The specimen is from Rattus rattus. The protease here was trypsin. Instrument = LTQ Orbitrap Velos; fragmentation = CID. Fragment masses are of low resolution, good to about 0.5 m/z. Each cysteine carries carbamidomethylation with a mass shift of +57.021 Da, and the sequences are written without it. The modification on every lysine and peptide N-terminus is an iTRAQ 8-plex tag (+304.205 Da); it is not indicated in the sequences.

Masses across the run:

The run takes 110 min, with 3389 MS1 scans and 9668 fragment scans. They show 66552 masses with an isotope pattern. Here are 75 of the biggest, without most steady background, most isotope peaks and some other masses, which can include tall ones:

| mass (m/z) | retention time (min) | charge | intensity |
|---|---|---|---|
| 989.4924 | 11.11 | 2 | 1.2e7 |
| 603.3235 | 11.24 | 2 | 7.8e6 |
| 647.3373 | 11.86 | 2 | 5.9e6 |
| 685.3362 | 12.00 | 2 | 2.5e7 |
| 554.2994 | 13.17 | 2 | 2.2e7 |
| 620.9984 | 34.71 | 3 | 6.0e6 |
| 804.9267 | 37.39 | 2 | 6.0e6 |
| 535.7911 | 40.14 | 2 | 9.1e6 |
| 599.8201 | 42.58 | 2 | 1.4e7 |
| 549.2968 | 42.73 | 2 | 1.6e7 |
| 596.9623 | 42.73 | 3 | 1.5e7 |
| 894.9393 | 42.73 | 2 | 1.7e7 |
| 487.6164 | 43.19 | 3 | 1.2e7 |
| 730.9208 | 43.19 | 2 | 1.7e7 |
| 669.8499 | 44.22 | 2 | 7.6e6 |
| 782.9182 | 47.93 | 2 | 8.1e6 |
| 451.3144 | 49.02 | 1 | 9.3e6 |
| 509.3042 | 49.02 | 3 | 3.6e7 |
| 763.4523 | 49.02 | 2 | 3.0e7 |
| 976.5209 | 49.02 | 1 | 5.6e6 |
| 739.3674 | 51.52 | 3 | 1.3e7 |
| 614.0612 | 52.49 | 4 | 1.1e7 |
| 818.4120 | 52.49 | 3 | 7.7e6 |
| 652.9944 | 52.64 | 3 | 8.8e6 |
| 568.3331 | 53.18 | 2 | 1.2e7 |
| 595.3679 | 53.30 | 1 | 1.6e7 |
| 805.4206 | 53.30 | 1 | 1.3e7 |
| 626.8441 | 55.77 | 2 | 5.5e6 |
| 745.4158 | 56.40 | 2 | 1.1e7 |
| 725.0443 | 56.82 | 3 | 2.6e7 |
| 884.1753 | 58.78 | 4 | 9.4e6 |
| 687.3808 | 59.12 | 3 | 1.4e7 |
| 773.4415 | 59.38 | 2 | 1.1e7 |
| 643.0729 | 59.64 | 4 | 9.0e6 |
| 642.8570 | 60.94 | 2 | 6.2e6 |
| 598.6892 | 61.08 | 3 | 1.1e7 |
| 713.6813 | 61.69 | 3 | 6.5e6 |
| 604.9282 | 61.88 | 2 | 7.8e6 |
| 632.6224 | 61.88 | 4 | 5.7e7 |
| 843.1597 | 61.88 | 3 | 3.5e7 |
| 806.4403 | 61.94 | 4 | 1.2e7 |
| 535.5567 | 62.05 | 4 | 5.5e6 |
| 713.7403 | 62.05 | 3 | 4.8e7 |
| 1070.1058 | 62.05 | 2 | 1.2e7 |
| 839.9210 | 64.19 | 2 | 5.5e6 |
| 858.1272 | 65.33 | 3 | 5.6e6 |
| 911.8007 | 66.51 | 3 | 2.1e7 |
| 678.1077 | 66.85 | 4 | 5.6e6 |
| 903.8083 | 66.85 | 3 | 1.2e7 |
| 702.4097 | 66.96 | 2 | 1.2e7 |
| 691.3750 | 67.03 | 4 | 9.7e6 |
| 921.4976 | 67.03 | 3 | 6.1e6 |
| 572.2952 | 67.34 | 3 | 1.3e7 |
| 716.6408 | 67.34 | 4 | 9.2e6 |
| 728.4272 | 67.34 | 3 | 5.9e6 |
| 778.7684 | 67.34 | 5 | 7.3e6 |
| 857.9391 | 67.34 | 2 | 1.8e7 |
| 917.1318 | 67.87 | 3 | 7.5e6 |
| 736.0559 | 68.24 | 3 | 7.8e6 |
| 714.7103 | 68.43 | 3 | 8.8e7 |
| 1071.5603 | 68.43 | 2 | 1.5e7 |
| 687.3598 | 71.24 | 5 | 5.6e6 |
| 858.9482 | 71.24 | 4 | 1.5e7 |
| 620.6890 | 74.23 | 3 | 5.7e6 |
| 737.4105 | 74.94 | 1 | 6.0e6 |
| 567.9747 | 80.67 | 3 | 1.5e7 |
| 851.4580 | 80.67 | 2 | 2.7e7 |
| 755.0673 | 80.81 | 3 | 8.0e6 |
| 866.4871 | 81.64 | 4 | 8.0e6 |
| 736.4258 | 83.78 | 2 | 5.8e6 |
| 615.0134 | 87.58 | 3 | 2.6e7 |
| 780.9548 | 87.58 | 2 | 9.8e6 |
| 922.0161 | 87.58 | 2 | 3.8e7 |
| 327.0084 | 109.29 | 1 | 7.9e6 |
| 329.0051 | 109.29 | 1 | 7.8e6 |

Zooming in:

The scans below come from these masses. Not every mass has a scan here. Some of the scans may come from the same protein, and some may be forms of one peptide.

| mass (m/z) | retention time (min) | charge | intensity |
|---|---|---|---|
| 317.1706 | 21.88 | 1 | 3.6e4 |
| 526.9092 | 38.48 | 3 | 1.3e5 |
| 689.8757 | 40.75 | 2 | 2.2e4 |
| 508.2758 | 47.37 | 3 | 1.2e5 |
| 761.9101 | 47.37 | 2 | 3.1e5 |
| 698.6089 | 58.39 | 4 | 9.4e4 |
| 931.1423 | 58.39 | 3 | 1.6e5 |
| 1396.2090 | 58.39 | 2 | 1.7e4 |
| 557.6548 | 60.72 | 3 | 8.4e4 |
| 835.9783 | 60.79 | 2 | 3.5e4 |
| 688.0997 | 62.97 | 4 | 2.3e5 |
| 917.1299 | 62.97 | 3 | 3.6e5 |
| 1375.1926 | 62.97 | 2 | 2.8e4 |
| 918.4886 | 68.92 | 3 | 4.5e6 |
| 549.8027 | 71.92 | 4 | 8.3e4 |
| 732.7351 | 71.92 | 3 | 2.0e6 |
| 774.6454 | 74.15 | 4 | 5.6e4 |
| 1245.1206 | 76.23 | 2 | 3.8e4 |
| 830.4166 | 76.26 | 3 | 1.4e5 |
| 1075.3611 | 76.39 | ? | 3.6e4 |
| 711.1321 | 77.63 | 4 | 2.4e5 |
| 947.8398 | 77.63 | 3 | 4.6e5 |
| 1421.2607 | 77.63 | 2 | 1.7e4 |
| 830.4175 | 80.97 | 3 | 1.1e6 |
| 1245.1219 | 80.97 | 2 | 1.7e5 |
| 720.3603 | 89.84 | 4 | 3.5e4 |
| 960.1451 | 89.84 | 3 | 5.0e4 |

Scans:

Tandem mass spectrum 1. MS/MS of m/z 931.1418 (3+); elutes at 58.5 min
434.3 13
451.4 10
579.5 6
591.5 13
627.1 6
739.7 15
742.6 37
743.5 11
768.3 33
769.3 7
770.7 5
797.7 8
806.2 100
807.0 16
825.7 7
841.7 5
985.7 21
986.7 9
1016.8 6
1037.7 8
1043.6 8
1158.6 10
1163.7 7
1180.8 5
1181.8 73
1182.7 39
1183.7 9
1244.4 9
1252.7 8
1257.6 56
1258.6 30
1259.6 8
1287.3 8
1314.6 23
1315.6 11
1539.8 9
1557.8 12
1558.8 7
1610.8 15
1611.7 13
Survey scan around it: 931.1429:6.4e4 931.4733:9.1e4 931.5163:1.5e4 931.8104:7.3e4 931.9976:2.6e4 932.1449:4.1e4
Best hit: ESSCFQDVGPQAPVGSVYQK (prob. 99%)
Explained peaks: {"434.3": "b1", "451.4": "y1", "579.5": "y2", "591.5": "y8++", "627.1": "y9++", "739.7": "y11++", "742.6": "y3", "743.5": "y3 isotope", "768.3": "y12++ or b4", "770.7": "b11++", "806.2": "b12++", "841.7": "y4", "985.7": "y6", "986.7": "y6 isotope", "1016.8": "b17-H2O++", "1043.6": "b6", "1158.6": "b7", "1163.7": "y8-H2O", "1181.8": "y8", "1182.7": "y8 isotope", "1252.7": "y9", "1257.6": "b8", "1258.6": "b8 isotope", "1314.6": "b9", "1315.6": "b9 isotope", "1539.8": "b11", "1610.8": "b12", "1611.7": "b12 isotope"}

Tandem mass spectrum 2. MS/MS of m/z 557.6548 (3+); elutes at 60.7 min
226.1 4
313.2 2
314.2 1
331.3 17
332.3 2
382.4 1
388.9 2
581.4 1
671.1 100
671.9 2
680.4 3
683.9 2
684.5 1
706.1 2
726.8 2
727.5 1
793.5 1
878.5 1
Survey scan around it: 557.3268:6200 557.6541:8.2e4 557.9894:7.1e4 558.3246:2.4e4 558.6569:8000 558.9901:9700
Best hit: FEVLDKPQS (prob. 99%)
Explained peaks: {"313.2": "y3-H2O", "331.3": "y3", "581.4": "b2", "671.1": "b6++", "680.4": "b3", "793.5": "b4", "878.5": "y5"}

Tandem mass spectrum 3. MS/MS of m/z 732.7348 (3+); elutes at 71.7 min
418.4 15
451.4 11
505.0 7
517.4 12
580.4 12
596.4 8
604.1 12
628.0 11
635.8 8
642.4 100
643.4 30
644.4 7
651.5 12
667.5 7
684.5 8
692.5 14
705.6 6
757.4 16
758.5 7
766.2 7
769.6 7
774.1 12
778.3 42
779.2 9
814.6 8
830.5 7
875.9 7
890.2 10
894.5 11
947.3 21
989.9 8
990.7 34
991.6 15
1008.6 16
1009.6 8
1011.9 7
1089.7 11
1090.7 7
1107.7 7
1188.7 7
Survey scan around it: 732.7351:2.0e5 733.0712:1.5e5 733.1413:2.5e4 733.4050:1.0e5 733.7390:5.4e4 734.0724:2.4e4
Best hit: LVTSIGDVVNHDPVVGDR (prob. 99%)
Explained peaks: {"418.4": "b1", "505.0": "y9++", "517.4": "b2", "604.1": "y11++", "642.4": "y6", "643.4": "y6 isotope", "705.6": "b4", "757.4": "y7", "758.5": "y7 isotope", "778.3": "b12++", "890.2": "y17++", "894.5": "y8", "990.7": "b7", "991.6": "b7 isotope", "1008.6": "y9", "1009.6": "y9 isotope", "1011.9": "b17++", "1089.7": "b8", "1090.7": "b8 isotope", "1107.7": "y10"}

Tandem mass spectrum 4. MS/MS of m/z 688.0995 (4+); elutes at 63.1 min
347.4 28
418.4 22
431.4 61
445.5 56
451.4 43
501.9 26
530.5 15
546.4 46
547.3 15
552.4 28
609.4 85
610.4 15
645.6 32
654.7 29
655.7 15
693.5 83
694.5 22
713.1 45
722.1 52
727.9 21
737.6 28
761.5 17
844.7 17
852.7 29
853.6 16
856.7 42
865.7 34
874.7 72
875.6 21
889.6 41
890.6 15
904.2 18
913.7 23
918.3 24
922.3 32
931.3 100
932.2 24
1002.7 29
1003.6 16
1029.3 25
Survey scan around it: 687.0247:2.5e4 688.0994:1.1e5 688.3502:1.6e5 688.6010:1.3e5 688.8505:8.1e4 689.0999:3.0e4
Best hit: LQM[Oxidation]PVLGM[Oxidation]TPADDFCQGTK (prob. 99%)
Explained peaks: {"347.4": "b3++", "418.4": "b1", "451.4": "y1", "501.9": "b6++", "546.4": "b2", "547.3": "b2 isotope", "552.4": "y2", "609.4": "y3", "610.4": "y3 isotope", "645.6": "b9-H2O++", "654.7": "b9++", "693.5": "b3", "694.5": "b3 isotope", "722.1": "y10++", "737.6": "y4", "844.7": "b13-H2O++", "874.7": "y13++", "889.6": "b5", "890.6": "b5 isotope", "918.3": "b14-H2O++", "931.3": "y14++", "1002.7": "b6", "1003.6": "b6 isotope", "1029.3": "y16++"}

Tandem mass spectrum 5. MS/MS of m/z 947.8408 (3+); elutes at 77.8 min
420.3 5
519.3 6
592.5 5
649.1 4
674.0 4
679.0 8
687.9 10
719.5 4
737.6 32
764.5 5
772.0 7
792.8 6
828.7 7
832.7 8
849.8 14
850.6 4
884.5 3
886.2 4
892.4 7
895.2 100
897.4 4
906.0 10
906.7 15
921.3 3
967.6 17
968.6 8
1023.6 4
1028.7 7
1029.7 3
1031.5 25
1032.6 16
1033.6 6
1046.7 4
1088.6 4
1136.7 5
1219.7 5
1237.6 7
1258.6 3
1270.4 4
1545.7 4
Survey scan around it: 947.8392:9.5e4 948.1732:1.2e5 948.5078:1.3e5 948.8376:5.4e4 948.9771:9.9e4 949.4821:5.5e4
Best hit: VDSILLTHIGDDNLPGINSM[Oxidation]LQR (prob. 99%)
Explained peaks: {"519.3": "b2", "592.5": "b8++", "649.1": "b9++", "719.5": "b4", "764.5": "y6", "792.8": "b12++", "832.7": "b5", "849.8": "b13++", "906.0": "b14++", "1028.7": "b7-H2O", "1029.7": "b7-H2O isotope", "1031.5": "y9", "1032.6": "y9 isotope", "1046.7": "b7", "1219.7": "y22++", "1258.6": "y11", "1270.4": "b21++", "1545.7": "y14"}

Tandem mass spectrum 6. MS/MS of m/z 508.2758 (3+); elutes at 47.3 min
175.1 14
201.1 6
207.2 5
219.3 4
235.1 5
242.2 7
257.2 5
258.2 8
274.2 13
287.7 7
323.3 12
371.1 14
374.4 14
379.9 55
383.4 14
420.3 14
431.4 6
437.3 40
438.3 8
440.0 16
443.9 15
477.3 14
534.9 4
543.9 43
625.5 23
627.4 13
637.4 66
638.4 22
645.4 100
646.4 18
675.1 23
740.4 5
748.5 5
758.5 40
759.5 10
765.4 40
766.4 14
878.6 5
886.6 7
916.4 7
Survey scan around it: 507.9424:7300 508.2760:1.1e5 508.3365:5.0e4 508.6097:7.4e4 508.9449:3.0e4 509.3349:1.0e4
Best hit: N[Deamidated]GPALQEAYVR (prob. 98%)
Explained peaks: {"175.1": "y1", "219.3": "y3++", "257.2": "y2-NH3", "274.2": "y2", "287.7": "b3++", "323.3": "b4++", "371.1": "b5-H2O++", "374.4": "y6-H2O++", "379.9": "b5++", "383.4": "y6++", "420.3": "b1", "437.3": "y3", "438.3": "y3 isotope", "440.0": "y7++", "443.9": "b6++", "477.3": "b2", "534.9": "b8-H2O++", "543.9": "b8++", "625.5": "b9++", "627.4": "b4-H2O", "637.4": "y5", "638.4": "y5 isotope", "645.4": "b4", "646.4": "b4 isotope", "675.1": "b10++", "740.4": "b5-H2O", "758.5": "b5", "759.5": "b5 isotope", "765.4": "y6", "766.4": "y6 isotope", "878.6": "y7", "886.6": "b6"}

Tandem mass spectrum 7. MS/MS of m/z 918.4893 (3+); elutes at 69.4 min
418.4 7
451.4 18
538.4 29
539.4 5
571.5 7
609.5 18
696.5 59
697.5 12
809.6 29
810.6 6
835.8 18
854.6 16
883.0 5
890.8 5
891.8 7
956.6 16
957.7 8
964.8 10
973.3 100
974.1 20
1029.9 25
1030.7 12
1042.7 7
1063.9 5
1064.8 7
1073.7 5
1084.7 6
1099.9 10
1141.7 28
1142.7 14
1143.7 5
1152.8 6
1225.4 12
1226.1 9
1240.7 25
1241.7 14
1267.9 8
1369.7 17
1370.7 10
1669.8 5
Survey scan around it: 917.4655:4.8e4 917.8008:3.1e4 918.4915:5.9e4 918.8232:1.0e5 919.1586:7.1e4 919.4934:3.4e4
Best hit: LGED[Dehydrated]NINVVEGNEQFISASK (prob. 65%) / LGE[Dehydrated]DNINVVEGNEQFISASK (prob. 25%)
Explained peaks (best match): {"418.4": "b1", "451.4": "y1", "538.4": "y2", "539.4": "y2 isotope", "571.5": "b8++", "609.5": "y3", "696.5": "y4", "697.5": "y4 isotope", "809.6": "y5", "810.6": "y5 isotope", "835.8": "b13++", "956.6": "y6", "957.7": "y6 isotope", "973.3": "b15++", "1029.9": "b16++", "1042.7": "b7", "1084.7": "y7", "1141.7": "b8", "1142.7": "b8 isotope", "1240.7": "b9", "1241.7": "b9 isotope", "1369.7": "b10", "1370.7": "b10 isotope", "1669.8": "b13"}

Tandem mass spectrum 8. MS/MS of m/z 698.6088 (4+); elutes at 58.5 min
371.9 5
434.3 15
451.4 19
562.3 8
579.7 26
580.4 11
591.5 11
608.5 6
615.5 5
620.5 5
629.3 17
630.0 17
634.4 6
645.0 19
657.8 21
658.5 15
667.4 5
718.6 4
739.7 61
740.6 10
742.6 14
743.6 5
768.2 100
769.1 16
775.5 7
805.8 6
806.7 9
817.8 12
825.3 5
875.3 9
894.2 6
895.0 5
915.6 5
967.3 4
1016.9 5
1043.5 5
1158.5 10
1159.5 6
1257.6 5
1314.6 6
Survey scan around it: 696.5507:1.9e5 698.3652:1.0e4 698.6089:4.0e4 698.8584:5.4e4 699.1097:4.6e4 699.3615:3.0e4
Same neutral mass as scan 1, in a different charge state and at about the same time. Shared peaks include that scan's b8, b9, b12++, y1, y2, y3, y8++ and y11++.
Best hit: ESSCFQDVGPQAPVGSVYQK (prob. 99%)
Explained peaks: {"371.9": "y3++", "434.3": "b1", "451.4": "y1", "562.3": "y2-NH3", "579.7": "y2", "591.5": "y8++", "608.5": "b3", "629.3": "b8++", "657.8": "b9++", "739.7": "y11++", "742.6": "y3", "743.6": "y3 isotope", "768.2": "y12++", "805.8": "b12++", "817.8": "y13++", "875.3": "y14++", "915.6": "b5", "1043.5": "b6", "1158.5": "b7", "1159.5": "b7 isotope", "1257.6": "b8", "1314.6": "b9"}

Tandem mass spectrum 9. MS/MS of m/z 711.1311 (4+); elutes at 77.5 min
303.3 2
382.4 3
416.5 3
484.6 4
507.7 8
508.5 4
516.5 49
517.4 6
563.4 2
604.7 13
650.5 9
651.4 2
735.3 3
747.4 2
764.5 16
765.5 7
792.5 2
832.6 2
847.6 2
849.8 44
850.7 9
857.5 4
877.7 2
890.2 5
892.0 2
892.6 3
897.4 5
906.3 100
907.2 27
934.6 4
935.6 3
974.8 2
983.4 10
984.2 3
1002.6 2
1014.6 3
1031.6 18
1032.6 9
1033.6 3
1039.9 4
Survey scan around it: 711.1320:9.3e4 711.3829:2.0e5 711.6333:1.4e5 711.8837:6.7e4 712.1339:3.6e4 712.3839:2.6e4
Same neutral mass as scan 5, in a different charge state and at about the same time. Recurring here: scan 5's b5, b12++, b13++, b14++, y6 and y9.
Best hit: VDSILLTHIGDDNLPGINSM[Oxidation]LQR (prob. 99%)
Explained peaks: {"303.3": "y2", "416.5": "y3", "516.5": "y9++", "563.4": "y4", "650.5": "y5", "651.4": "y5 isotope", "735.3": "b11++", "747.4": "y6-NH3", "764.5": "y6", "765.5": "y6 isotope", "792.5": "b12++", "832.6": "b5", "849.8": "b13++", "877.7": "y7", "906.3": "b14++", "934.6": "y8", "935.6": "y8 isotope", "983.4": "b16++", "1014.6": "y9-NH3", "1031.6": "y9", "1032.6": "y9 isotope", "1039.9": "b17++"}

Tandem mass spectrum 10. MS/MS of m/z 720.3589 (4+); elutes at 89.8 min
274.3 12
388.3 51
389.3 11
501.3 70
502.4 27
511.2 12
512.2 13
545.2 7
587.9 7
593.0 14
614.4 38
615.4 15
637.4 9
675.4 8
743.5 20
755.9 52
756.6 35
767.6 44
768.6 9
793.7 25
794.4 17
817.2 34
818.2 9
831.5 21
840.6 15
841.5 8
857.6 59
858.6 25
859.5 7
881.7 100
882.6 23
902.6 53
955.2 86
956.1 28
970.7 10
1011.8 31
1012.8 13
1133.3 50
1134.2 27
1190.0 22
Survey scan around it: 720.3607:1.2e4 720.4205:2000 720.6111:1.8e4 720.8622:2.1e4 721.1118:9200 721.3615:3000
Best hit: SHDYTIYSM[Oxidation]DVEFINEILNVR (prob. 99%)
Explained peaks: {"274.3": "y2", "388.3": "y3", "389.3": "y3 isotope", "501.3": "y4", "502.4": "y4 isotope", "593.0": "b7++", "614.4": "y5", "615.4": "y5 isotope", "743.5": "y6", "767.6": "b10++", "817.2": "b11++", "840.6": "y7-NH3", "841.5": "y7-NH3 isotope", "857.6": "y7", "858.6": "y7 isotope", "881.7": "b12++", "955.2": "b13++", "970.7": "y8", "1011.8": "b14++", "1133.3": "b16++", "1190.0": "b17++"}

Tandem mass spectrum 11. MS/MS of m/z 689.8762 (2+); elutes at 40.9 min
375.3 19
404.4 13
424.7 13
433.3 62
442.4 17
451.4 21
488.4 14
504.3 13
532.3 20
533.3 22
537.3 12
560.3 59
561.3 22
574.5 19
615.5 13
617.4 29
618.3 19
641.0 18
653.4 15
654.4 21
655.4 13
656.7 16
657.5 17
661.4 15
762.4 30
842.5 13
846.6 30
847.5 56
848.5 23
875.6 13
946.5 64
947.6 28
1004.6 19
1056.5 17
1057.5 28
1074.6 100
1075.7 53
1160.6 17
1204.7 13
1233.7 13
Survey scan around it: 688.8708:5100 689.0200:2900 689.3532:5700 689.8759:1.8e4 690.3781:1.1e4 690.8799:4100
Best hit: QVTELEAER (prob. 99%)
Explained peaks: {"375.3": "y3", "433.3": "b1", "504.3": "y4", "532.3": "b2", "615.5": "b3-H2O", "617.4": "y5", "762.4": "b4", "847.5": "y7", "848.5": "y7 isotope", "875.6": "b5", "946.5": "y8", "947.6": "y8 isotope", "1004.6": "b6", "1057.5": "b7-H2O", "1204.7": "b8"}

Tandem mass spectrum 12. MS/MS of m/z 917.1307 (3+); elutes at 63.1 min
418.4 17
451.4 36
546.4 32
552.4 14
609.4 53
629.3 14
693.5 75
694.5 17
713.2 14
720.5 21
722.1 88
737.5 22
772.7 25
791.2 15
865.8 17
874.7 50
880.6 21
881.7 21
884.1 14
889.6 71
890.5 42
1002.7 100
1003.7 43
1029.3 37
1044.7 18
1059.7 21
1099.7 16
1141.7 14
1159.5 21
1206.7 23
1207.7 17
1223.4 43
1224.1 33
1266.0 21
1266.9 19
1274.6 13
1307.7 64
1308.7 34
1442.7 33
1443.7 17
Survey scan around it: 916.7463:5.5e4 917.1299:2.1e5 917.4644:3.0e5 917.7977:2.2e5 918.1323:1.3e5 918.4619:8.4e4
The same neutral mass as scan 4, at another charge and at about the same time. Shared peaks include scan 4's b6, y1, y2, y3, y4, y10++, y13++ and y16++.
Best hit: LQM[Oxidation]PVLGM[Oxidation]TPADDFCQGTK (prob. 99%)
Explained peaks: {"418.4": "b1", "451.4": "y1", "546.4": "b2", "552.4": "y2", "609.4": "y3", "693.5": "b3", "694.5": "b3 isotope", "720.5": "y4-NH3", "722.1": "y10++", "737.5": "y4", "772.7": "y11++", "874.7": "y13++", "889.6": "b5", "890.5": "b5 isotope", "1002.7": "b6", "1003.7": "b6 isotope", "1029.3": "y16++", "1044.7": "y6", "1059.7": "b7", "1099.7": "b17++", "1141.7": "y7-H2O", "1206.7": "b8", "1207.7": "b8 isotope", "1274.6": "y8", "1307.7": "b9", "1308.7": "b9 isotope", "1442.7": "y10", "1443.7": "y10 isotope"}

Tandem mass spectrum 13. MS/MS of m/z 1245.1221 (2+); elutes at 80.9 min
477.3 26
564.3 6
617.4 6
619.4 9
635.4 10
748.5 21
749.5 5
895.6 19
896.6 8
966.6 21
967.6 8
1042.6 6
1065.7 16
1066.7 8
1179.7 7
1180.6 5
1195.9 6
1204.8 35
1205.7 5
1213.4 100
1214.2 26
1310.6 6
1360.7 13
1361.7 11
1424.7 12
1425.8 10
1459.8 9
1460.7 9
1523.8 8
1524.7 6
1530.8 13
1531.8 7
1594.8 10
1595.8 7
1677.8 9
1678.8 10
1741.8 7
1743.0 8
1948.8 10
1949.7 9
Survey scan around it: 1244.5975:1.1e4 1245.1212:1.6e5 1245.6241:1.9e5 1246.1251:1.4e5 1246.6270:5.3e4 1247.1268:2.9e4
Best hit: GDSALFAVNGFNM[Oxidation]LINGGSER (prob. 90%)
Explained peaks: {"477.3": "b2", "564.3": "b3", "617.4": "b4-H2O", "619.4": "y6", "635.4": "b4", "748.5": "b5", "749.5": "b5 isotope", "895.6": "b6", "896.6": "b6 isotope", "966.6": "b7", "967.6": "b7 isotope", "1065.7": "b8", "1066.7": "b8 isotope", "1179.7": "b9", "1180.6": "b9 isotope", "1310.6": "y12", "1424.7": "y13", "1425.8": "y13 isotope", "1523.8": "y14", "1524.7": "y14 isotope", "1594.8": "y15", "1595.8": "y15 isotope", "1741.8": "y16", "1743.0": "y16 isotope"}

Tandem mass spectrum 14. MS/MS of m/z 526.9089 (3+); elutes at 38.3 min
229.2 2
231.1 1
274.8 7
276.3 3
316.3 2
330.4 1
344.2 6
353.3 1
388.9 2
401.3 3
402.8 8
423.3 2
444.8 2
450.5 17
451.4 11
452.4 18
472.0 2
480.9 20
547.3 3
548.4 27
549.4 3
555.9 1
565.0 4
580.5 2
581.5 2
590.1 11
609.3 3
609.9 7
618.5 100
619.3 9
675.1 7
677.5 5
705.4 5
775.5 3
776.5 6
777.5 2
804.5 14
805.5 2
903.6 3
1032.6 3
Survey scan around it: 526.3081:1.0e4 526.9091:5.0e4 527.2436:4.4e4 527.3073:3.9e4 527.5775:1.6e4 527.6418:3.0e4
Best hit: not identified

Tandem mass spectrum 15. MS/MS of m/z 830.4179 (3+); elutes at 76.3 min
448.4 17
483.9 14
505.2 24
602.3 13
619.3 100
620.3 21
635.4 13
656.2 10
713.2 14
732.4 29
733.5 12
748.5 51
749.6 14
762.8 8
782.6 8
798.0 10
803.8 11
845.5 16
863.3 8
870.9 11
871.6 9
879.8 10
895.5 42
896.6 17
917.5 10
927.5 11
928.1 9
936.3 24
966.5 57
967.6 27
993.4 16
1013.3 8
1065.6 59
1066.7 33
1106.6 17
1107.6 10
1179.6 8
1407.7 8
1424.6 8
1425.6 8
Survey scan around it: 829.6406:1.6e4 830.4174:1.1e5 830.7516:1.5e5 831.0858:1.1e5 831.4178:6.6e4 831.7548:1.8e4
The same neutral mass as scan 13, in a different charge state, but 5 min earlier. Shared peaks include scan 13's b4, b5, b6, b7, b8, b9, y6 and y13.
Best hit: GDSALFAVNGFNM[Oxidation]LINGGSER (prob. 99%)
Explained peaks: {"448.4": "y4 or b6++", "483.9": "b7++", "505.2": "y5", "602.3": "y6-NH3", "619.3": "y6", "620.3": "y6 isotope", "635.4": "b4", "656.2": "y12++", "713.2": "y13++", "732.4": "y7", "733.5": "y7 isotope", "748.5": "b5", "762.8": "y14++", "798.0": "y15++", "845.5": "y8", "871.6": "y16++", "879.8": "b14++", "895.5": "b6", "896.6": "b6 isotope", "928.1": "y17++", "936.3": "b15++", "966.5": "b7", "967.6": "b7 isotope", "993.4": "b16++", "1065.6": "b8", "1066.7": "b8 isotope", "1106.6": "y10", "1107.6": "y10 isotope", "1179.6": "b9", "1407.7": "y13-NH3", "1424.6": "y13", "1425.6": "y13 isotope"}

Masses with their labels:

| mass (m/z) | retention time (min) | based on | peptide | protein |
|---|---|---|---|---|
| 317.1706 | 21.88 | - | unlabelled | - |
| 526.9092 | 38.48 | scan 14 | unlabelled | - |
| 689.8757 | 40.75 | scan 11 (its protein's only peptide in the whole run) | QVTELEAER | Tnip1 (rests on one peptide) |
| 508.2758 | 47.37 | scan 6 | N[Deamidated]GPALQEAYVR | Dbnl |
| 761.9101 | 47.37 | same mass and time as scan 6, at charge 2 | N[Deamidated]GPALQEAYVR | Dbnl |
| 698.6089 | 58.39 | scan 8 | ESSCFQDVGPQAPVGSVYQK | Dbnl |
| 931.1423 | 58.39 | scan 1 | ESSCFQDVGPQAPVGSVYQK | Dbnl |
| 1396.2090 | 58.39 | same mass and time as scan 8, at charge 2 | ESSCFQDVGPQAPVGSVYQK | Dbnl |
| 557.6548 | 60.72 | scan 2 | FEVLDKPQS | Atp5pf |
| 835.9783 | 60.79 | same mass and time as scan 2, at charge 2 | FEVLDKPQS | Atp5pf |
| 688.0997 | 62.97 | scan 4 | LQM[Oxidation]PVLGM[Oxidation]TPADDFCQGTK | Dpysl4 |
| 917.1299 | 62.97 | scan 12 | LQM[Oxidation]PVLGM[Oxidation]TPADDFCQGTK | Dpysl4 |
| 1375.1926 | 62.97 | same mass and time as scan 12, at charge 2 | LQM[Oxidation]PVLGM[Oxidation]TPADDFCQGTK | Dpysl4 |
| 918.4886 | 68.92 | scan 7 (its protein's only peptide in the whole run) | LGED[Dehydrated]NINVVEGNEQFISASK (site uncertain) | PRSS1 of Bos taurus, a contaminant (rests on one peptide) |
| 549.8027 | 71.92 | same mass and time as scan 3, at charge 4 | LVTSIGDVVNHDPVVGDR | Pygb |
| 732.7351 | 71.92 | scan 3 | LVTSIGDVVNHDPVVGDR | Pygb |
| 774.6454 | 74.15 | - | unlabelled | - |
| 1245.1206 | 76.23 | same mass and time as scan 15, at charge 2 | GDSALFAVNGFNM[Oxidation]LINGGSER | Map1b |
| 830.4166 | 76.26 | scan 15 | GDSALFAVNGFNM[Oxidation]LINGGSER | Map1b |
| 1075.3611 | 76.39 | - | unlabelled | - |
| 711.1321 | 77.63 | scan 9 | VDSILLTHIGDDNLPGINSM[Oxidation]LQR | Map1b |
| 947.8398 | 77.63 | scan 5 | VDSILLTHIGDDNLPGINSM[Oxidation]LQR | Map1b |
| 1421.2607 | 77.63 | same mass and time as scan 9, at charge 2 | VDSILLTHIGDDNLPGINSM[Oxidation]LQR | Map1b |
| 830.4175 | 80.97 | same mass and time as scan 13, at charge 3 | GDSALFAVNGFNM[Oxidation]LINGGSER | Map1b |
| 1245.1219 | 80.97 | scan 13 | GDSALFAVNGFNM[Oxidation]LINGGSER | Map1b |
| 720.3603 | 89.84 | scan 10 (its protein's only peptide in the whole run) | SHDYTIYSM[Oxidation]DVEFINEILNVR | Uncharacterized protein C6orf136 homolog (Q6MG12) (rests on one peptide) |
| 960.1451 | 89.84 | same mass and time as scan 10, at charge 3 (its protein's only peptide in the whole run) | SHDYTIYSM[Oxidation]DVEFINEILNVR | Uncharacterized protein C6orf136 homolog (Q6MG12) (rests on one peptide) |

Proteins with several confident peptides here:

- Scans 1, 6 and 8: 2 peptides of Drebrin-like protein (Dbnl, Q9JHL4, Rattus norvegicus). These scans cover residues 8-18 and 145-164 of its 436 residues.
- Scans 5, 9, 13 and 15: 2 peptides of Microtubule-associated protein 1B (Map1b, P15205, Rattus norvegicus). These scans cover residues 270-290 and 304-326 of its 2461 residues.